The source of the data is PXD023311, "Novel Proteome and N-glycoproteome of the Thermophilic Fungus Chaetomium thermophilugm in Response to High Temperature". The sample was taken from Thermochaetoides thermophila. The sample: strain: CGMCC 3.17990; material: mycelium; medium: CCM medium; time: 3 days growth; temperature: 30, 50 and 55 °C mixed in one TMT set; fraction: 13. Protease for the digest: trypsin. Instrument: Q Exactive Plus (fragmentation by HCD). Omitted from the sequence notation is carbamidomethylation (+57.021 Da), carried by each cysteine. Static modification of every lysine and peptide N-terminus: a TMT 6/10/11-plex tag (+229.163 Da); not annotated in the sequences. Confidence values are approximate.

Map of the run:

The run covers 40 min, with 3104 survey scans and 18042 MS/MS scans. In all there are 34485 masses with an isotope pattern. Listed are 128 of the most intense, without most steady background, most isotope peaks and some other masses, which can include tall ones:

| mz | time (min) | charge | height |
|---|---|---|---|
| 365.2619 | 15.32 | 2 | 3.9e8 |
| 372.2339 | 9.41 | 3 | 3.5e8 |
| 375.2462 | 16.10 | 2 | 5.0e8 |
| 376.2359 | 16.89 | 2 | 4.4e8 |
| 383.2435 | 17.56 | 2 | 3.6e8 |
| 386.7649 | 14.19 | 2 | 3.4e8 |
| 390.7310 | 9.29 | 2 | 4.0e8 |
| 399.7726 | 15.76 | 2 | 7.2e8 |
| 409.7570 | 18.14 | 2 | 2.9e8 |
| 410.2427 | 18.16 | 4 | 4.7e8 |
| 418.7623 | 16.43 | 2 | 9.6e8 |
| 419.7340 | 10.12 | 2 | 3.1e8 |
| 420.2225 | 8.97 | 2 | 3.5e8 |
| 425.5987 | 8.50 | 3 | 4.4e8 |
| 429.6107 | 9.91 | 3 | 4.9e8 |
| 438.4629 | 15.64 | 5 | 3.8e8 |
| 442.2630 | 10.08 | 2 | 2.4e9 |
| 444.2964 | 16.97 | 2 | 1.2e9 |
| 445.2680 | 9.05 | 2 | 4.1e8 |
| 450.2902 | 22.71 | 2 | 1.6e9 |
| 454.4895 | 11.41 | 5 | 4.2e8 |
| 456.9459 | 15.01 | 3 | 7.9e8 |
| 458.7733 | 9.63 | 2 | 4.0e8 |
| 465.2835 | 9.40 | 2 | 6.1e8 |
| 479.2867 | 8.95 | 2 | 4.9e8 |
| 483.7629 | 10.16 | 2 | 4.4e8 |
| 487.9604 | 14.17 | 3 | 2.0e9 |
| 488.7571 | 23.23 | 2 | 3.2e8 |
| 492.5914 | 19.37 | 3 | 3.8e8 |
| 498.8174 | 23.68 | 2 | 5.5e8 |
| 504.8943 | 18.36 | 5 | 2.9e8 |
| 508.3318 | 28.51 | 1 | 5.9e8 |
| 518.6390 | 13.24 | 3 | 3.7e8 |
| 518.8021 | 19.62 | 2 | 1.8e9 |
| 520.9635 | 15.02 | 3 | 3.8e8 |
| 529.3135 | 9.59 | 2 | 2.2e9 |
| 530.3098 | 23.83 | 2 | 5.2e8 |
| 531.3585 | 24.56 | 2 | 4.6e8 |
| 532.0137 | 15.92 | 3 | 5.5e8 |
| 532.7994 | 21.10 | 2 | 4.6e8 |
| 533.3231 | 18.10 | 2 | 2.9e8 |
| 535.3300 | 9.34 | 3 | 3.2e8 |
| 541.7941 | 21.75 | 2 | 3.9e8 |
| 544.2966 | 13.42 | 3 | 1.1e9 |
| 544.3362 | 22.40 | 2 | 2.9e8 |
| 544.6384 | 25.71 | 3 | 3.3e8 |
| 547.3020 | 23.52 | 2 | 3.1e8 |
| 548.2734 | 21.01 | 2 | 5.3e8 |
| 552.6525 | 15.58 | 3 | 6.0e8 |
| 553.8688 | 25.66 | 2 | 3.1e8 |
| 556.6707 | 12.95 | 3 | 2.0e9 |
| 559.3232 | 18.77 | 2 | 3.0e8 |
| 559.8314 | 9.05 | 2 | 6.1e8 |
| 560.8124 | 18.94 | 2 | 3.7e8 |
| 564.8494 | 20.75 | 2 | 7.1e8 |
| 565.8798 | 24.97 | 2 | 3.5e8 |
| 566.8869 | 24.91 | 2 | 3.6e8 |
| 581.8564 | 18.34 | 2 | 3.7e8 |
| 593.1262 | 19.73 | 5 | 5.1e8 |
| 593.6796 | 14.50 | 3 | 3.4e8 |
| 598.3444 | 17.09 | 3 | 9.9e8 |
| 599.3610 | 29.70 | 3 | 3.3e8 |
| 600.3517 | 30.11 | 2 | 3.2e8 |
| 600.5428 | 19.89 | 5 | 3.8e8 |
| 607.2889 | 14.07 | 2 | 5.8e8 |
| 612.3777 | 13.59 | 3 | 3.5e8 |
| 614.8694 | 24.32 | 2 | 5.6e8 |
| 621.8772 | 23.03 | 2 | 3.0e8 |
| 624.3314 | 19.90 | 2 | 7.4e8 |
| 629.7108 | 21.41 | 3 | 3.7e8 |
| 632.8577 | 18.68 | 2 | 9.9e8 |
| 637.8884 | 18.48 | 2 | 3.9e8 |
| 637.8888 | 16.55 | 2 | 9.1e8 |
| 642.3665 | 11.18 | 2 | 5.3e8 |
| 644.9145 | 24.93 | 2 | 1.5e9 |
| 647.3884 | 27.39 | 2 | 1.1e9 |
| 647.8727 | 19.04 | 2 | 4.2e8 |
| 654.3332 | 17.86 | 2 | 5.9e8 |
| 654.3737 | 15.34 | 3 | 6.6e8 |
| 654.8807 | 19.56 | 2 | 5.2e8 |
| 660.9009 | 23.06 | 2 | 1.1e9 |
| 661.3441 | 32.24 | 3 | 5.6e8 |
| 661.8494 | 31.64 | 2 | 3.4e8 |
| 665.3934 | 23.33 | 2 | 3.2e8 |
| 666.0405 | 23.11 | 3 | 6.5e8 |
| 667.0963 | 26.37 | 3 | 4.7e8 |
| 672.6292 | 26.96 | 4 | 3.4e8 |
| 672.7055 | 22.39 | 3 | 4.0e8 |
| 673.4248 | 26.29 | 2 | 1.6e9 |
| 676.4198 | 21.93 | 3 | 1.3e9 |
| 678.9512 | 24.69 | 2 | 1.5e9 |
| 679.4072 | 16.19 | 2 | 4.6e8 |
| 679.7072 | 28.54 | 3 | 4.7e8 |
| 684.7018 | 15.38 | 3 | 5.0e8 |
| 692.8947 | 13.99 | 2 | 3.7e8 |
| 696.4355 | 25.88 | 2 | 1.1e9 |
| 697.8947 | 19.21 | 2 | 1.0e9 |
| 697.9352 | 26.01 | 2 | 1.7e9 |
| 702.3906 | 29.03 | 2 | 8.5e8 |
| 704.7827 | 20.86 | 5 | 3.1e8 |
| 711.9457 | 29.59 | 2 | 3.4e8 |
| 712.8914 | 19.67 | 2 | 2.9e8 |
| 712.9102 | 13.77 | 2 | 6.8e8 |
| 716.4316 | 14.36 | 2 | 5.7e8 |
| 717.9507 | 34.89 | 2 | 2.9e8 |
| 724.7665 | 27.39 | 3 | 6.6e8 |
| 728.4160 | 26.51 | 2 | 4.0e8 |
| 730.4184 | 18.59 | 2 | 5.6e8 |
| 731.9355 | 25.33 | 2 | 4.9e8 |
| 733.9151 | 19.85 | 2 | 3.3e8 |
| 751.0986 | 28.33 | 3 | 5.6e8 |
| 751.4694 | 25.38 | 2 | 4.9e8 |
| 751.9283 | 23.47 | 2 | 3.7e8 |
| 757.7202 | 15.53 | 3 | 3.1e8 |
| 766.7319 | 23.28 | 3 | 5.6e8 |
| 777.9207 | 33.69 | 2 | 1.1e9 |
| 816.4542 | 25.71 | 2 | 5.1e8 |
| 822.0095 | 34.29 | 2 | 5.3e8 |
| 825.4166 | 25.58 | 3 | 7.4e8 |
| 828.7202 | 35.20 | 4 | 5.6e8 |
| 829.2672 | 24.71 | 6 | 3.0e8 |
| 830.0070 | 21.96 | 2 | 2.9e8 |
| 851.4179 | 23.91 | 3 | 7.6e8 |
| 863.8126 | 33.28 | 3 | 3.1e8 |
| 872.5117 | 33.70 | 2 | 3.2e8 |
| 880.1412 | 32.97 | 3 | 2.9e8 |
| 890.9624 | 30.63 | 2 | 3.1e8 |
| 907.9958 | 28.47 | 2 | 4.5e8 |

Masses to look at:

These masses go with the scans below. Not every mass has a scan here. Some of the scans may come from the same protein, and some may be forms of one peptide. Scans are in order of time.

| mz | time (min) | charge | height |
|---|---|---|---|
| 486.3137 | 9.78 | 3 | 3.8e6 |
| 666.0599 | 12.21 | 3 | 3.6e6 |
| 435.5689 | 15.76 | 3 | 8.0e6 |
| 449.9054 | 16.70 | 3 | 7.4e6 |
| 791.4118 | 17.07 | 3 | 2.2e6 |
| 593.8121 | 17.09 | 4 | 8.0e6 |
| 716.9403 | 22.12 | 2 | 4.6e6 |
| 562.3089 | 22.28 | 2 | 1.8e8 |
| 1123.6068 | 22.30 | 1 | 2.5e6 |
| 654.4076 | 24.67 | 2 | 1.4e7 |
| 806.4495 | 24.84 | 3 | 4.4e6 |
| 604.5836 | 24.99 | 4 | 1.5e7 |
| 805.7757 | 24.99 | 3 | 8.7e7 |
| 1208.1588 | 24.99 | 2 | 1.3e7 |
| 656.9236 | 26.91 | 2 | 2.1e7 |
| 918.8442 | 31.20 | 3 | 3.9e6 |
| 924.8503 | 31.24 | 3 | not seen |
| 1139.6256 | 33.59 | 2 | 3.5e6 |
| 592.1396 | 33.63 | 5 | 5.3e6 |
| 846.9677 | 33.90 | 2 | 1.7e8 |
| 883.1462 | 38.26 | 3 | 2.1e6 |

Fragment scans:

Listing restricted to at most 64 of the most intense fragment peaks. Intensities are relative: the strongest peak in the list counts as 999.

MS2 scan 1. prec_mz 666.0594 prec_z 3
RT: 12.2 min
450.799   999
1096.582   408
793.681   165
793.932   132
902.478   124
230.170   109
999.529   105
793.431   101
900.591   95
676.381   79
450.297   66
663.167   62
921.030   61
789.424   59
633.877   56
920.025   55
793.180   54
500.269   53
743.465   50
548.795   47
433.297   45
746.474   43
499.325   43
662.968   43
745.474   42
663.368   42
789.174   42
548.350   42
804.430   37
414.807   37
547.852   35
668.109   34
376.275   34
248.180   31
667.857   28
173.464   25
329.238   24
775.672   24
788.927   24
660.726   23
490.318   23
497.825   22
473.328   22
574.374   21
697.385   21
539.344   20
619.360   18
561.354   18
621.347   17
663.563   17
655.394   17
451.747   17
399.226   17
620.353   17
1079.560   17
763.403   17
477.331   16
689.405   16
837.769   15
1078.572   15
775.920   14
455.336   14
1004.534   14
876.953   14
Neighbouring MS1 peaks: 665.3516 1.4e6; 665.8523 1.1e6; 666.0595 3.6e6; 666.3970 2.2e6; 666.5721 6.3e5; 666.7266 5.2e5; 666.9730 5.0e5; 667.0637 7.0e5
Interpretation: VVKDPPPEGENK (0.99)
Protein: non-specific serine/threonine protein kinase (CTHT_0004130, G0RZT6, Chaetomium thermophilum)
Peak identities: 376.275 -> y1 | 490.318 -> y2 | 619.360 -> y3 | 676.381 -> y4 | 902.478 -> y6 | 999.529 -> y7 | 500.269 -> y7^2 | 1096.582 -> y8 | 548.795 -> y8^2 | 329.238 -> b1 | 900.591 -> b4 | 450.799 -> b4^2 | 499.325 -> b5^2 | 547.852 -> b6^2 | 689.405 -> b9^2 | 1078.572 -> y8-18 | 1079.560 -> y8-17 | 230.170 -> whole tag | 548.350 -> b6^2 isotope

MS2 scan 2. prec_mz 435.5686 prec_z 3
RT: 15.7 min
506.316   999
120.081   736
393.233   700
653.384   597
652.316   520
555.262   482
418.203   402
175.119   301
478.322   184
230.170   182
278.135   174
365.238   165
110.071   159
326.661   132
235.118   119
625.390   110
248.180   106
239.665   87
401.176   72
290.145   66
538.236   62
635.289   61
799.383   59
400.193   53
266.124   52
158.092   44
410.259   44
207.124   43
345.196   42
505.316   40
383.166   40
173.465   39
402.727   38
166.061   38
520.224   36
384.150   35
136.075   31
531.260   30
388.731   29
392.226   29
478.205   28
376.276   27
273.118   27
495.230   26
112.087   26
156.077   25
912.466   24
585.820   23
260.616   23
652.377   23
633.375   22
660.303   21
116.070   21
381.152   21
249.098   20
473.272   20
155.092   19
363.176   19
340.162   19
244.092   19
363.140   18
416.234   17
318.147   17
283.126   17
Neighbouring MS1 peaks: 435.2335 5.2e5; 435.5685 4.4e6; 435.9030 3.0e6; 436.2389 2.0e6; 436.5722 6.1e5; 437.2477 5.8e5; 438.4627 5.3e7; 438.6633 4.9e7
Interpretation: YIFPHQDR (0.99)
Protein: Btz domain-containing protein (CTHT_0062830, G0SE83, Chaetomium thermophilum)
Peak identities: 175.119 -> y1 | 290.145 -> y2 | 418.203 -> y3 | 555.262 -> y4 | 278.135 -> y4^2 | 652.316 -> y5 | 326.661 -> y5^2 | 799.383 -> y6 | 400.193 -> y6^2 | 912.466 -> y7 | 393.233 -> b1 | 506.316 -> b2 | 653.384 -> b3 | 158.092 -> y1-17 | 273.118 -> y2-17 | 401.176 -> y3-17 | 538.236 -> y4-17 | 635.289 -> y5-17 | 318.147 -> y5-17^2 | 365.238 -> a1 | 478.322 -> a2 | 625.390 -> a3 | 207.124 -> internal PH-28 | 235.118 -> internal PH | 244.092 -> internal QD | 266.124 -> internal HQ | 363.176 -> internal PHQ | 381.152 -> internal HQD | 478.205 -> internal PHQD | 110.071 -> imm H | 112.087 -> imm R-17 | 120.081 -> imm F | 136.075 -> imm Y | 230.170 -> whole tag

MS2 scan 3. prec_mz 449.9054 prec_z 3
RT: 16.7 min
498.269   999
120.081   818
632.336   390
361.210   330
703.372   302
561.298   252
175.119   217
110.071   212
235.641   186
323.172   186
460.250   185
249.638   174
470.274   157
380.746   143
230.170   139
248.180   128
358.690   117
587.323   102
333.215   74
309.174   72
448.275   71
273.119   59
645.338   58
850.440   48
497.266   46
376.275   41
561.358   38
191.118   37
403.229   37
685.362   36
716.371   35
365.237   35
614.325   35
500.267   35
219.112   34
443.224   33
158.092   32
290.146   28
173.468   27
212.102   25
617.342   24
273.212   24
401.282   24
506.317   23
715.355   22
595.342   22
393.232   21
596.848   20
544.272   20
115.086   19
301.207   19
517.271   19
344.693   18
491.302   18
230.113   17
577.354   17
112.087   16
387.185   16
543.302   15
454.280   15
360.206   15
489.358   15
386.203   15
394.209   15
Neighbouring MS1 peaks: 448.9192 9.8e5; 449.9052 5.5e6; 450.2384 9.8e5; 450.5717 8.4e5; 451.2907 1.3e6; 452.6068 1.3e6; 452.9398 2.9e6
Interpretation: MHFAATGLDR (0.99)
Protein: DMAP1-binding domain-containing protein (CTHT_0022200, G0S415, Chaetomium thermophilum)
Peak identities: 175.119 -> y1 | 290.146 -> y2 | 403.229 -> y3 | 460.250 -> y4 | 561.298 -> y5 | 632.336 -> y6 | 703.372 -> y7 | 850.440 -> y8 | 361.210 -> b1 | 498.269 -> b2 | 249.638 -> b2^2 | 645.338 -> b3 | 323.172 -> b3^2 | 716.371 -> b4 | 358.690 -> b4^2 | 394.209 -> b5^2 | 158.092 -> y1-17 | 273.119 -> y2-17 | 386.203 -> y3-17 | 443.224 -> y4-17 | 544.272 -> y5-17 | 614.325 -> y6-18 | 685.362 -> y7-18 | 333.215 -> a1 | 470.274 -> a2 | 617.342 -> a3 | 191.118 -> internal FA-28 | 212.102 -> internal ATG-18 | 219.112 -> internal FA | 230.113 -> internal ATG | 387.185 -> internal TGLD | 110.071 -> imm H | 112.087 -> imm R-17 | 120.081 -> imm F | 230.170 -> whole tag

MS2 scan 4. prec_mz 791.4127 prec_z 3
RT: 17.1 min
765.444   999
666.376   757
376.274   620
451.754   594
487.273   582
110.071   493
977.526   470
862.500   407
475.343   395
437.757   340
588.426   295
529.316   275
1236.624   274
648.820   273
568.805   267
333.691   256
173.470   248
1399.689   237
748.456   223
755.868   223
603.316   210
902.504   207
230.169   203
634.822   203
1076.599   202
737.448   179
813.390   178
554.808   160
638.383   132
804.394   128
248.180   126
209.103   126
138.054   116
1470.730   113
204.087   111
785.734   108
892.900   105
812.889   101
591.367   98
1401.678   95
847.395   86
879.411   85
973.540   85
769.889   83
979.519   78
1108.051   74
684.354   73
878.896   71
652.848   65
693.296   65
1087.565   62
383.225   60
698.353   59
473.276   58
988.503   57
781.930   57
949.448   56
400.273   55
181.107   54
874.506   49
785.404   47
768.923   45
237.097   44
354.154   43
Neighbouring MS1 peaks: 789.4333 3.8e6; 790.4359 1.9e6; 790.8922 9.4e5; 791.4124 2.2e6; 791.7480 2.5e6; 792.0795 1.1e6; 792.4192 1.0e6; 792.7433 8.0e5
Interpretation: GIEHVHAYCVDNCLVK (0.99)
Protein: UDP-N-acetylglucosamine diphosphorylase (CTHT_0058610, G0SCW5, Chaetomium thermophilum)
Peak identities: 376.274 -> y1 | 475.343 -> y2 | 588.426 -> y3 | 748.456 -> y4 | 862.500 -> y5 | 977.526 -> y6 | 1076.599 -> y7 | 1236.624 -> y8 | 1399.689 -> y9 | 1470.730 -> y10 | 804.394 -> y11^2 | 400.273 -> b2 | 529.316 -> b3 | 666.376 -> b4 | 333.691 -> b4^2 | 765.444 -> b5 | 383.225 -> b5^2 | 902.504 -> b6 | 451.754 -> b6^2 | 973.540 -> b7 | 487.273 -> b7^2 | 568.805 -> b8^2 | 648.820 -> b9^2 | 698.353 -> b10^2 | 755.868 -> b11^2 | 812.889 -> b12^2 | 892.900 -> b13^2 | 949.448 -> b14^2 | 638.383 -> a4 | 737.448 -> a5 | 874.506 -> a6 | 785.404 -> prec-18^3 | 785.734 -> prec-17^3 | 181.107 -> internal HA-28 | 209.103 -> internal HA | 110.071 -> imm H | 230.169 -> whole tag | 813.390 -> b12^2 isotope

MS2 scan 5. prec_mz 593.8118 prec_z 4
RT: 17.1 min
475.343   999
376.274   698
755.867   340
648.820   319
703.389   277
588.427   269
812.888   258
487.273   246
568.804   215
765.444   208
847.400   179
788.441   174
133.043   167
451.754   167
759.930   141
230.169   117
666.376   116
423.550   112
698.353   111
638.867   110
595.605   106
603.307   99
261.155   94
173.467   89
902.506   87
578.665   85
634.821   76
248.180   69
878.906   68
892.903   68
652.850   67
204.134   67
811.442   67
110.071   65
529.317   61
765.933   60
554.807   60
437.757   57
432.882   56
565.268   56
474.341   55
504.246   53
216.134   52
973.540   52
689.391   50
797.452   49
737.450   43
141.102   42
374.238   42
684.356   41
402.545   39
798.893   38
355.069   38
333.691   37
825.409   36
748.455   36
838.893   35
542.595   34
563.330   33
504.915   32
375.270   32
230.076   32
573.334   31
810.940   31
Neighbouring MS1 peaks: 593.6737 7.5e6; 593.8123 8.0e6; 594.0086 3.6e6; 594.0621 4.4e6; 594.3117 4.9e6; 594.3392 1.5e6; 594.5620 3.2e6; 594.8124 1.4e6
The same neutral mass as scan 4, at another charge and at about the same time. Recurring here: that scan's b10^2, b11^2, b12^2, b13^2, y1, y2, y3 and y4.
Interpretation: GIEHVHAYCVDNCLVK (0.99)
Protein: UDP-N-acetylglucosamine diphosphorylase (CTHT_0058610, G0SCW5, Chaetomium thermophilum)
Peak identities: 376.274 -> y1 | 475.343 -> y2 | 588.427 -> y3 | 748.455 -> y4 | 529.317 -> b3 | 666.376 -> b4 | 333.691 -> b4^2 | 765.444 -> b5 | 902.506 -> b6 | 451.754 -> b6^2 | 973.540 -> b7 | 487.273 -> b7^2 | 568.804 -> b8^2 | 648.820 -> b9^2 | 432.882 -> b9^3 | 698.353 -> b10^2 | 755.867 -> b11^2 | 504.246 -> b11^3 | 812.888 -> b12^2 | 892.903 -> b13^2 | 595.605 -> b13^3 | 737.450 -> a5 | 230.076 -> internal DN | 110.071 -> imm H | 133.043 -> imm C(cam) | 230.169 -> whole tag

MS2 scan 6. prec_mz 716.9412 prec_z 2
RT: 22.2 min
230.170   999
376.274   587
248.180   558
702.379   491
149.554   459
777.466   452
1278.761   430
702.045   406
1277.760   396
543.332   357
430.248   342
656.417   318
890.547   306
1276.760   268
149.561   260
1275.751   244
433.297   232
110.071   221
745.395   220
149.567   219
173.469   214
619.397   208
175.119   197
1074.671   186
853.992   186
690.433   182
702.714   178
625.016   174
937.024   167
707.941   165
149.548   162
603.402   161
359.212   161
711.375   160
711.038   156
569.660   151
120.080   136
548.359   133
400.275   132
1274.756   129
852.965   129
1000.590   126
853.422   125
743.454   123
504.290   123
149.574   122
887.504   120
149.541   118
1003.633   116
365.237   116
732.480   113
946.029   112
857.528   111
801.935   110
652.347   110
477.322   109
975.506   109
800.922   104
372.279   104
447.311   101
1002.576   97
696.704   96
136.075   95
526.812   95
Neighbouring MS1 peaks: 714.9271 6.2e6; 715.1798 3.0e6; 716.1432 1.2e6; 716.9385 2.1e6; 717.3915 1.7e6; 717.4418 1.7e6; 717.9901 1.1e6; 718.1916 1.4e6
Interpretation: EALLSSGIGK (0.99)
Protein: Putative transcription factor involved in RNA polymerase II transcription regulation (CTHT_0004120, G0RZT5, Chaetomium thermophilum)
Peak identities: 376.274 -> y1 | 433.297 -> y2 | 603.402 -> y4 | 690.433 -> y5 | 777.466 -> y6 | 890.547 -> y7 | 1003.633 -> y8 | 1074.671 -> y9 | 359.212 -> b1 | 430.248 -> b2 | 543.332 -> b3 | 656.417 -> b4 | 743.454 -> b5 | 887.504 -> b7 | 1000.590 -> b8 | 707.941 -> prec-18^2 | 230.170 -> whole tag

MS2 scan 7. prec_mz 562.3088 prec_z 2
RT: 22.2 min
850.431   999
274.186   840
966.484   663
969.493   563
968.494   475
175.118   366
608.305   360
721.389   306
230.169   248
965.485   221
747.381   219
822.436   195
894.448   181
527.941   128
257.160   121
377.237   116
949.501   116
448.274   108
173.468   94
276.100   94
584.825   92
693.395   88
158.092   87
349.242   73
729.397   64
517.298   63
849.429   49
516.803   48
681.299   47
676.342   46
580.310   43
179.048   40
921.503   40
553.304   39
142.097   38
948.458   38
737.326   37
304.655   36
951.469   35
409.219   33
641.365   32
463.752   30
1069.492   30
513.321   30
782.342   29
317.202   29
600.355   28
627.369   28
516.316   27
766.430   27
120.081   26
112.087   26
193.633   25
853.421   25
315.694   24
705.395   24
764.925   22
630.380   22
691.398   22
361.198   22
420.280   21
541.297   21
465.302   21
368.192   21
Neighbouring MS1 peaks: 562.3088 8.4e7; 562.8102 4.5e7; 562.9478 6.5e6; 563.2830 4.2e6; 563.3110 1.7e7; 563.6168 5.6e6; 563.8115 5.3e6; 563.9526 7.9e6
Interpretation: FACLEVR (0.99)
Protein: UDP-N-acetylglucosamine diphosphorylase (CTHT_0058610, G0SCW5, Chaetomium thermophilum)
Peak identities: 175.118 -> y1 | 274.186 -> y2 | 516.316 -> y4 | 676.342 -> y5 | 747.381 -> y6 | 377.237 -> b1 | 448.274 -> b2 | 608.305 -> b3 | 721.389 -> b4 | 850.431 -> b5 | 949.501 -> b6 | 158.092 -> y1-17 | 257.160 -> y2-17 | 349.242 -> a1 | 420.280 -> a2 | 580.310 -> a3 | 693.395 -> a4 | 822.436 -> a5 | 921.503 -> a6 | 553.304 -> prec-18^2 | 112.087 -> imm R-17 | 120.081 -> imm F | 230.169 -> whole tag

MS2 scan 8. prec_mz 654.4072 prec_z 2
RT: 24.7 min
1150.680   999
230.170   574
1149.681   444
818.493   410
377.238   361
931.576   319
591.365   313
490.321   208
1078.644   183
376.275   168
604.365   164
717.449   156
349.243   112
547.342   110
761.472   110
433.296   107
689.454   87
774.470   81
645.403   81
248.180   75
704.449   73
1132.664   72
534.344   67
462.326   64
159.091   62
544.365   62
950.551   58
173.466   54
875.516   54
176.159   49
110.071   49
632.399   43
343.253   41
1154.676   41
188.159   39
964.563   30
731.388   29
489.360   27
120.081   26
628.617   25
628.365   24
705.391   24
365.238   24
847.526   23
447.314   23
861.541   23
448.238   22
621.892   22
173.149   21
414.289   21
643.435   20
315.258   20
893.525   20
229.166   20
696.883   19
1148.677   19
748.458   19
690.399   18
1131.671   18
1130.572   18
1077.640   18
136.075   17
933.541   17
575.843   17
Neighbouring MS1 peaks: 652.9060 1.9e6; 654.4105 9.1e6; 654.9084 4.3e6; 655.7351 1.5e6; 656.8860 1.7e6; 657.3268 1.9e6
Interpretation: FIVQSGAK (0.40) / FIVQGSAK (0.05) / something unlisted (0.55)
The order of two neighbouring residues is in doubt.
Protein: 1-phosphatidylinositol 4-kinase (CTHT_0010250, G0S0J6, Chaetomium thermophilum), if the peptide is right
Peak identities (first sequence): 376.275 -> y1 | 447.314 -> y2 | 591.365 -> y4 | 818.493 -> y6 | 931.576 -> y7 | 377.238 -> b1 | 490.321 -> b2 | 717.449 -> b4 | 349.243 -> a1 | 462.326 -> a2 | 689.454 -> a4 | 645.403 -> prec-18^2 | 120.081 -> imm F | 230.170 -> whole tag

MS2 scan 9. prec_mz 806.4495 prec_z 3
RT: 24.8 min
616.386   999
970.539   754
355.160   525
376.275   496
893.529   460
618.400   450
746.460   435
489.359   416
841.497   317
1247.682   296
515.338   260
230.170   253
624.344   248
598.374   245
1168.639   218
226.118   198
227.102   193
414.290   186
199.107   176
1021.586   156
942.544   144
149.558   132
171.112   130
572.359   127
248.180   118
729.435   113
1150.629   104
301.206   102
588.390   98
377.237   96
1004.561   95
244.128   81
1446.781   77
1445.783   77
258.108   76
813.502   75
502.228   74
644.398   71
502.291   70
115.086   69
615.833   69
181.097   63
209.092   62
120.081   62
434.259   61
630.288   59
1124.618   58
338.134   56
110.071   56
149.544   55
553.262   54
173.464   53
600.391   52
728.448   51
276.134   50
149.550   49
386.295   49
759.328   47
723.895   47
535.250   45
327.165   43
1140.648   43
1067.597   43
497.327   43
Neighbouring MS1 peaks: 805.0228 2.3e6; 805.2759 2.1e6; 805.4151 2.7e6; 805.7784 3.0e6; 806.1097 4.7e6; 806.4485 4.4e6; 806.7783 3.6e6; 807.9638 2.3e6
Interpretation: AITTPQEPTPEQFQELK via the M+2 peak (0.90)
Protein: UDP-N-acetylglucosamine diphosphorylase (CTHT_0058610, G0SCW5, Chaetomium thermophilum)
Peak identities: 376.275 -> y1 | 489.359 -> y2 | 618.400 -> y3 | 746.460 -> y4 | 893.529 -> y5 | 1021.586 -> y6 | 1150.629 -> y7 | 1247.682 -> y8 | 624.344 -> y8^2 | 1445.783 -> y10 | 301.206 -> b1 | 414.290 -> b2 | 515.338 -> b3 | 616.386 -> b4 | 841.497 -> b6 | 970.539 -> b7 | 1067.597 -> b8 | 1168.639 -> b9 | 600.391 -> y3-18 | 728.448 -> y4-18 | 729.435 -> y4-17 | 1004.561 -> y6-17 | 502.291 -> y6-18^2 | 615.833 -> y8-17^2 | 497.327 -> b3-18 | 598.374 -> b4-18 | 386.295 -> a2 | 588.390 -> a4 | 813.502 -> a6 | 942.544 -> a7 | 1140.648 -> a9 | 171.112 -> internal TP-28 | 181.097 -> internal TP-18 | 199.107 -> internal TP | 209.092 -> internal EP-18 | 226.118 -> internal PQ | 227.102 -> internal EP | 258.108 -> internal QE | 276.134 -> internal QF | 327.165 -> internal TPQ | 355.160 -> internal PQE | 502.228 -> internal PEQF | 553.262 -> internal PQEPT | 630.288 -> internal PEQFQ | 759.328 -> internal PEQFQE | 120.081 -> imm F | 230.170 -> whole tag | 1446.781 -> y10 isotope

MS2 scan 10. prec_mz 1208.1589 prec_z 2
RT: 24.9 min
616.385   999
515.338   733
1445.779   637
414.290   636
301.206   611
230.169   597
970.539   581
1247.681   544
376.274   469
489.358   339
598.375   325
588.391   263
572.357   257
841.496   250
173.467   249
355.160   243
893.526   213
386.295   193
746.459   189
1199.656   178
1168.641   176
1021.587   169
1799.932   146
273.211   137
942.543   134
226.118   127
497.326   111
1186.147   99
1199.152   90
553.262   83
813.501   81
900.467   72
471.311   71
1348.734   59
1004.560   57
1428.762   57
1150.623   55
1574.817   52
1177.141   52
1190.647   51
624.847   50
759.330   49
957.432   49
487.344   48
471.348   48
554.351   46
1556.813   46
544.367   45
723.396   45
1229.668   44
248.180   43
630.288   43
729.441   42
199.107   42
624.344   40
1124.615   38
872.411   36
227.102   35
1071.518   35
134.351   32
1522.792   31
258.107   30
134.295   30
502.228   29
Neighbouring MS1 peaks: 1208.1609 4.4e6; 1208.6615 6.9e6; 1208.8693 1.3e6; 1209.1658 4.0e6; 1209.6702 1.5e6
Interpretation: AITTPQEPTPEQFQELK (0.99)
Protein: UDP-N-acetylglucosamine diphosphorylase (CTHT_0058610, G0SCW5, Chaetomium thermophilum)
Peak identities: 376.274 -> y1 | 489.358 -> y2 | 746.459 -> y4 | 893.526 -> y5 | 1021.587 -> y6 | 1150.623 -> y7 | 1247.681 -> y8 | 624.344 -> y8^2 | 1348.734 -> y9 | 1445.779 -> y10 | 723.396 -> y10^2 | 1574.817 -> y11 | 1799.932 -> y13 | 900.467 -> y13^2 | 301.206 -> b1 | 414.290 -> b2 | 515.338 -> b3 | 616.385 -> b4 | 841.496 -> b6 | 970.539 -> b7 | 1168.641 -> b9 | 1522.792 -> b12 | 471.348 -> y2-18 | 1004.560 -> y6-17 | 1229.668 -> y8-18 | 1428.762 -> y10-17 | 1556.813 -> y11-18 | 497.326 -> b3-18 | 598.375 -> b4-18 | 273.211 -> a1 | 386.295 -> a2 | 487.344 -> a3 | 588.391 -> a4 | 813.501 -> a6 | 942.543 -> a7 | 1199.152 -> prec-18^2 | 1199.656 -> prec-17^2 | 199.107 -> internal TP | 226.118 -> internal PQ | 227.102 -> internal EP | 258.107 -> internal QE | 355.160 -> internal PQE | 502.228 -> internal PEQF | 553.262 -> internal PQEPT | 630.288 -> internal PEQFQ | 759.330 -> internal PEQFQE | 230.169 -> whole tag | 624.847 -> y8^2 isotope

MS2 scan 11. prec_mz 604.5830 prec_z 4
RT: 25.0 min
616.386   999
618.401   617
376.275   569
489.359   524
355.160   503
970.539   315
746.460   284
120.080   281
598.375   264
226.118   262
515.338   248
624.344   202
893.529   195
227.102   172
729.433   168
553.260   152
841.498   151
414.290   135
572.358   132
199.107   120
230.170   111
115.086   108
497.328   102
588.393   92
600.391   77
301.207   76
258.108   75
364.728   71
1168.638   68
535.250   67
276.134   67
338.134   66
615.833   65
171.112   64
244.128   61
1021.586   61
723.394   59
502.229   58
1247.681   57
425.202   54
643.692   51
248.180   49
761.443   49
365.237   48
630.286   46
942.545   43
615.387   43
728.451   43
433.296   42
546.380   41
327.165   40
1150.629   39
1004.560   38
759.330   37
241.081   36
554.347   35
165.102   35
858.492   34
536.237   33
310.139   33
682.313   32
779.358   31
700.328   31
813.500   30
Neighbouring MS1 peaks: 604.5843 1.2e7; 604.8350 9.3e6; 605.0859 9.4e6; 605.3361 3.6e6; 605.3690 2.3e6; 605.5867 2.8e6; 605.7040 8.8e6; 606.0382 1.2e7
Same neutral mass as scan 10, at another charge and at about the same time. Shared peaks include that scan's y2, y4, y5, y6, y7, y8, y8^2 and y10^2.
Interpretation: AITTPQEPTPEQFQELK (0.99)
Protein: UDP-N-acetylglucosamine diphosphorylase (CTHT_0058610, G0SCW5, Chaetomium thermophilum)
Peak identities: 376.275 -> y1 | 489.359 -> y2 | 618.401 -> y3 | 746.460 -> y4 | 893.529 -> y5 | 1021.586 -> y6 | 1150.629 -> y7 | 1247.681 -> y8 | 624.344 -> y8^2 | 723.394 -> y10^2 | 301.207 -> b1 | 414.290 -> b2 | 515.338 -> b3 | 616.386 -> b4 | 841.498 -> b6 | 970.539 -> b7 | 1168.638 -> b9 | 600.391 -> y3-18 | 728.451 -> y4-18 | 729.433 -> y4-17 | 364.728 -> y4-18^2 | 1004.560 -> y6-17 | 615.833 -> y8-17^2 | 497.328 -> b3-18 | 598.375 -> b4-18 | 588.393 -> a4 | 813.500 -> a6 | 942.545 -> a7 | 171.112 -> internal TP-28 | 199.107 -> internal TP | 226.118 -> internal PQ | 227.102 -> internal EP | 258.108 -> internal QE | 276.134 -> internal QF | 327.165 -> internal TPQ | 355.160 -> internal PQE | 425.202 -> internal EPTP | 502.229 -> internal PEQF | 553.260 -> internal PQEPT | 630.286 -> internal PEQFQ | 700.328 -> internal PTPEQF | 759.330 -> internal PEQFQE | 120.080 -> imm F | 230.170 -> whole tag

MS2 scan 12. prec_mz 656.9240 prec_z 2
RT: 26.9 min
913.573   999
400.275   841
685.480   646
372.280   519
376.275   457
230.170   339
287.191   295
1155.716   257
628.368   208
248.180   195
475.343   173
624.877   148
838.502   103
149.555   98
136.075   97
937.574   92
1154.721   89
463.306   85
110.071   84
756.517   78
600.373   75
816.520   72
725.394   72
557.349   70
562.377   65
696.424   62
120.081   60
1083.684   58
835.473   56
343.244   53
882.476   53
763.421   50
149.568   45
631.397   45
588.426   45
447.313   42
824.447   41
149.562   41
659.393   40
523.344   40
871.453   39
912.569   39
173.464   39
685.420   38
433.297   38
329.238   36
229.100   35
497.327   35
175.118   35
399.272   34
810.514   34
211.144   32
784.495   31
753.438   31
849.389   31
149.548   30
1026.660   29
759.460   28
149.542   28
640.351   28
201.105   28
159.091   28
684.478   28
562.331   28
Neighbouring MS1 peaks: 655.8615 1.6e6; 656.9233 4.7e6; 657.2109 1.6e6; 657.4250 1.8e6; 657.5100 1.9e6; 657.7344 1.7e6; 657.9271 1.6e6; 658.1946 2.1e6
Interpretation: GIPMPLVK (0.99)
Protein: non-specific serine/threonine protein kinase (CTHT_0004130, G0RZT6, Chaetomium thermophilum)
Peak identities: 376.275 -> y1 | 475.343 -> y2 | 588.426 -> y3 | 685.480 -> y4 | 343.244 -> y4^2 | 816.520 -> y5 | 913.573 -> y6 | 1026.660 -> y7 | 287.191 -> b1 | 400.275 -> b2 | 497.327 -> b3 | 628.368 -> b4 | 838.502 -> b6 | 937.574 -> b7 | 372.280 -> a2 | 600.373 -> a4 | 810.514 -> a6 | 201.105 -> internal PM-28 | 211.144 -> internal IP | 229.100 -> internal PM | 230.170 -> whole tag

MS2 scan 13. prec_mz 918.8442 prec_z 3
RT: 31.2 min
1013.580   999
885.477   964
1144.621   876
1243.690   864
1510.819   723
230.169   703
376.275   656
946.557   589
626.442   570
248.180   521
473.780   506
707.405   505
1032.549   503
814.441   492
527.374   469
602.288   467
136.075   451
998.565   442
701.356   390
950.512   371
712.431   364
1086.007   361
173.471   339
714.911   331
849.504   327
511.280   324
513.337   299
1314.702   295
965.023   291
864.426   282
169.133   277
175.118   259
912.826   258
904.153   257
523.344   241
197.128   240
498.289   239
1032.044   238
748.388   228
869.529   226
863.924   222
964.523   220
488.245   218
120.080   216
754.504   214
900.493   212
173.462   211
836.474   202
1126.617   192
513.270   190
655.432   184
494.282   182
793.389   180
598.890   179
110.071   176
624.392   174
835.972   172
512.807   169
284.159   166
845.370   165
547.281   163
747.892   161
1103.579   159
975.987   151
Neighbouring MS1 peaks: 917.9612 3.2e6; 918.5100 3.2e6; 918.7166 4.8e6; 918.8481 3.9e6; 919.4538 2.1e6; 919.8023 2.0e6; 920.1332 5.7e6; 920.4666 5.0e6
Interpretation: ALLVQDSGMVPVSTQIAIVNPESR via the M+1 peak (0.99)
Protein: DMAP1-binding domain-containing protein (CTHT_0022200, G0S415, Chaetomium thermophilum)
Peak identities: 175.118 -> y1 | 488.245 -> y4 | 602.288 -> y5 | 701.356 -> y6 | 814.441 -> y7 | 885.477 -> y8 | 998.565 -> y9 | 1126.617 -> y10 | 1314.702 -> y12 | 1510.819 -> y14 | 527.374 -> b3 | 626.442 -> b4 | 754.504 -> b5 | 869.529 -> b6 | 1013.580 -> b8 | 1144.621 -> b9 | 1243.690 -> b10 | 912.826 -> prec-17^3 | 169.133 -> internal VP-28 | 197.128 -> internal VP | 284.159 -> internal PVS | 230.169 -> whole tag

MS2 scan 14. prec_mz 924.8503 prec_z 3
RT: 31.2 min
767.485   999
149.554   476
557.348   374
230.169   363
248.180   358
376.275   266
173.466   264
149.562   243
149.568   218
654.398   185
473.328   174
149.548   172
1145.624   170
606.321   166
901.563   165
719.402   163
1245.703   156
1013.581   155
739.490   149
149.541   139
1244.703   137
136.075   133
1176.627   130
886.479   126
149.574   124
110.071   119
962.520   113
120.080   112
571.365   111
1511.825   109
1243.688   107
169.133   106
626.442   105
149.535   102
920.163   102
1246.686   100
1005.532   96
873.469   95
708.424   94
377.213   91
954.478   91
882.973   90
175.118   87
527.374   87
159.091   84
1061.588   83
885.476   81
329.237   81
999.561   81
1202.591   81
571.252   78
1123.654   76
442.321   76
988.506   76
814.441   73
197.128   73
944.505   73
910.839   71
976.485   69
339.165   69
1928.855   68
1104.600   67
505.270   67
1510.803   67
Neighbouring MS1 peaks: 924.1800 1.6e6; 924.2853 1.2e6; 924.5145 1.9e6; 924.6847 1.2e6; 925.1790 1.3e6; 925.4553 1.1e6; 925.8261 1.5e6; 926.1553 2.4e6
Interpretation: ALLVQDSGM[Oxidation]VPVSTQIAIVNPESR via the M+3 peak (0.60) / something unlisted (0.40)
Protein: DMAP1-binding domain-containing protein (CTHT_0022200, G0S415, Chaetomium thermophilum), if the peptide is right
Peak identities: 175.118 -> y1 | 814.441 -> y7 | 885.476 -> y8 | 527.374 -> b3 | 626.442 -> b4 | 1013.581 -> b8 | 230.169 -> whole tag | 886.479 -> y8 isotope

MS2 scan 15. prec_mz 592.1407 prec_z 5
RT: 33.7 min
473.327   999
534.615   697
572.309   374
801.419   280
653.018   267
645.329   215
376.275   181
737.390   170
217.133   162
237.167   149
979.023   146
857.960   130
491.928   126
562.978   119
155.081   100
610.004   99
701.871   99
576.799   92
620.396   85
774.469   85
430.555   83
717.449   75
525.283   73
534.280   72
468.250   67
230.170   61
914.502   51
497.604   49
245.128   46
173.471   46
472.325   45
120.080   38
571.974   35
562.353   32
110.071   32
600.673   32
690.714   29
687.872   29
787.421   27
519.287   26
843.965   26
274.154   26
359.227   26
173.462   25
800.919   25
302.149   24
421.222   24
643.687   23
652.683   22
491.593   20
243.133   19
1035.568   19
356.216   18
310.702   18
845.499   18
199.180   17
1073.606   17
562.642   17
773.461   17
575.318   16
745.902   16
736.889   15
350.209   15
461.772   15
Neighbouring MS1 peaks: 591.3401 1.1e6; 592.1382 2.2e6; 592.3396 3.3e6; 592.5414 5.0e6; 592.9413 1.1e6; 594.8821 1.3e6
Interpretation: YGKDDDHIAQIIELLGPFPK (0.99)
Protein: non-specific serine/threonine protein kinase (CTHT_0004130, G0RZT6, Chaetomium thermophilum)
Peak identities: 376.275 -> y1 | 473.327 -> y2 | 237.167 -> y2^2 | 620.396 -> y3 | 310.702 -> y3^2 | 717.449 -> y4 | 359.227 -> y4^2 | 774.469 -> y5 | 461.772 -> b4^2 | 519.287 -> b5^2 | 576.799 -> b6^2 | 645.329 -> b7^2 | 430.555 -> b7^3 | 701.871 -> b8^2 | 468.250 -> b8^3 | 737.390 -> b9^2 | 491.928 -> b9^3 | 801.419 -> b10^2 | 534.615 -> b10^3 | 857.960 -> b11^2 | 572.309 -> b11^3 | 914.502 -> b12^2 | 610.004 -> b12^3 | 979.023 -> b13^2 | 653.018 -> b13^3 | 1035.568 -> b14^2 | 690.714 -> b14^3 | 155.081 -> internal GP | 217.133 -> internal PF-28 | 243.133 -> internal IE | 245.128 -> internal PF | 302.149 -> internal GPF | 356.216 -> internal IIE | 110.071 -> imm H | 120.080 -> imm F | 230.170 -> whole tag

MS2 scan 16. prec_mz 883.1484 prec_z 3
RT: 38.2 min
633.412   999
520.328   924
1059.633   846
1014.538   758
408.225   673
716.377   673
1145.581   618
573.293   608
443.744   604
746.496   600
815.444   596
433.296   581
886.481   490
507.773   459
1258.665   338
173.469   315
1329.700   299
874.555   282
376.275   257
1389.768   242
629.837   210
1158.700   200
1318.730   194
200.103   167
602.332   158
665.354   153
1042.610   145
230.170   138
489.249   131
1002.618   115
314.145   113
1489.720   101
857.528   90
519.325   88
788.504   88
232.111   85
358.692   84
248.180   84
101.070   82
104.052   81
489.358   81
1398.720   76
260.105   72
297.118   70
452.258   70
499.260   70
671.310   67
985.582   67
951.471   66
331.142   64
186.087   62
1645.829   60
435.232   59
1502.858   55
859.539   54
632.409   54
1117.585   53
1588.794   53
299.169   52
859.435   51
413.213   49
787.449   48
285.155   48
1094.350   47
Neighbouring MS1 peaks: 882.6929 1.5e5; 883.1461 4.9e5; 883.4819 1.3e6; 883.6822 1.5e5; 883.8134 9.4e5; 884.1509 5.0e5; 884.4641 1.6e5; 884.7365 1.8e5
Interpretation: GSDINVAQMIACVGQQIISGK (0.99)
Protein: DNA-directed RNA polymerase subunit (CTHT_0045300, G0S9C1, Chaetomium thermophilum)
Peak identities: 376.275 -> y1 | 433.296 -> y2 | 520.328 -> y3 | 633.412 -> y4 | 746.496 -> y5 | 874.555 -> y6 | 1002.618 -> y7 | 1059.633 -> y8 | 1158.700 -> y9 | 1318.730 -> y10 | 1389.768 -> y11 | 1502.858 -> y12 | 489.249 -> b3 | 602.332 -> b4 | 716.377 -> b5 | 815.444 -> b6 | 886.481 -> b7 | 1014.538 -> b8 | 1145.581 -> b9 | 1258.665 -> b10 | 1329.700 -> b11 | 1489.720 -> b12 | 1588.794 -> b13 | 1645.829 -> b14 | 857.528 -> y6-17 | 985.582 -> y7-17 | 1042.610 -> y8-17 | 787.449 -> a6 | 1117.585 -> a9 | 186.087 -> internal GQ | 200.103 -> internal AQ | 232.111 -> internal QM-28 | 260.105 -> internal QM | 285.155 -> internal NVA | 299.169 -> internal VAQ | 314.145 -> internal GQQ | 331.142 -> internal AQM | 413.213 -> internal NVAQ | 101.070 -> imm Q | 104.052 -> imm M | 230.170 -> whole tag

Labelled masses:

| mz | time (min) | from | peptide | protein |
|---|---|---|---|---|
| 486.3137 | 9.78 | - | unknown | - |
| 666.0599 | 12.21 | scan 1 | VVKDPPPEGENK | non-specific serine/threonine protein kinase (G0RZT6) |
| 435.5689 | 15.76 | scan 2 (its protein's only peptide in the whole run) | YIFPHQDR | Btz domain-containing protein (G0SE83) (rests on one peptide) |
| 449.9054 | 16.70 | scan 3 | MHFAATGLDR | DMAP1-binding domain-containing protein (G0S415) |
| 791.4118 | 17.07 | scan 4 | GIEHVHAYCVDNCLVK | UDP-N-acetylglucosamine diphosphorylase (G0SCW5) |
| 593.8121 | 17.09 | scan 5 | GIEHVHAYCVDNCLVK | UDP-N-acetylglucosamine diphosphorylase (G0SCW5) |
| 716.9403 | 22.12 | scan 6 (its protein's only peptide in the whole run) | EALLSSGIGK | Putative transcription factor involved in RNA polymerase II transcription regulation (G0RZT5) (rests on one peptide) |
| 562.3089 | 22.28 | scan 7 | FACLEVR | UDP-N-acetylglucosamine diphosphorylase (G0SCW5) |
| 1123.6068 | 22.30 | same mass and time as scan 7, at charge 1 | FACLEVR | UDP-N-acetylglucosamine diphosphorylase (G0SCW5) |
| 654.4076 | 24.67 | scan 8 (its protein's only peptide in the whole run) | FIVQSGAK (only a guess) | 1-phosphatidylinositol 4-kinase (G0S0J6), if the peptide is right (rests on one peptide) |
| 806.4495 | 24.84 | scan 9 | AITTPQEPTPEQFQELK via the M+2 peak | UDP-N-acetylglucosamine diphosphorylase (G0SCW5) |
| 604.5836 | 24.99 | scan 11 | AITTPQEPTPEQFQELK | UDP-N-acetylglucosamine diphosphorylase (G0SCW5) |
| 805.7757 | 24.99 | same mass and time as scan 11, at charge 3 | AITTPQEPTPEQFQELK | UDP-N-acetylglucosamine diphosphorylase (G0SCW5) |
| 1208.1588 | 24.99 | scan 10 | AITTPQEPTPEQFQELK | UDP-N-acetylglucosamine diphosphorylase (G0SCW5) |
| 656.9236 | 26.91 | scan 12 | GIPMPLVK | non-specific serine/threonine protein kinase (G0RZT6) |
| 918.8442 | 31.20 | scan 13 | ALLVQDSGMVPVSTQIAIVNPESR via the M+1 peak | DMAP1-binding domain-containing protein (G0S415) |
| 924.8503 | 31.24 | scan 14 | ALLVQDSGM[Oxidation]VPVSTQIAIVNPESR via the M+3 peak (uncertain) | DMAP1-binding domain-containing protein (G0S415), if the peptide is right |
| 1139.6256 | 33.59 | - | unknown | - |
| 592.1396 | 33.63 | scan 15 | YGKDDDHIAQIIELLGPFPK | non-specific serine/threonine protein kinase (G0RZT6) |
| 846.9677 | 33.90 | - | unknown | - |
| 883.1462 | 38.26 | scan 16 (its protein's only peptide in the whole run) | GSDINVAQMIACVGQQIISGK | DNA-directed RNA polymerase subunit (G0S9C1) (rests on one peptide) |

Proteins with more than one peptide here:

- Scans 1, 12 and 15: 3 peptides of non-specific serine/threonine protein kinase (CTHT_0004130, G0RZT6, Chaetomium thermophilum). These scans cover residues 212-219, 262-273 and 436-455 of its 563 residues.
- Scans 3 and 13: 2 peptides of DMAP1-binding domain-containing protein (CTHT_0022200, G0S415, Chaetomium thermophilum). These scans cover residues 1355-1364 and 1415-1438 of its 1799 residues. Scan 14 may belong here too.
- Scans 4, 5, 7, 9, 10 and 11: 3 peptides of UDP-N-acetylglucosamine diphosphorylase (CTHT_0058610, G0SCW5, Chaetomium thermophilum). These scans cover residues 2-18, 251-266 and 404-410 of its 486 residues.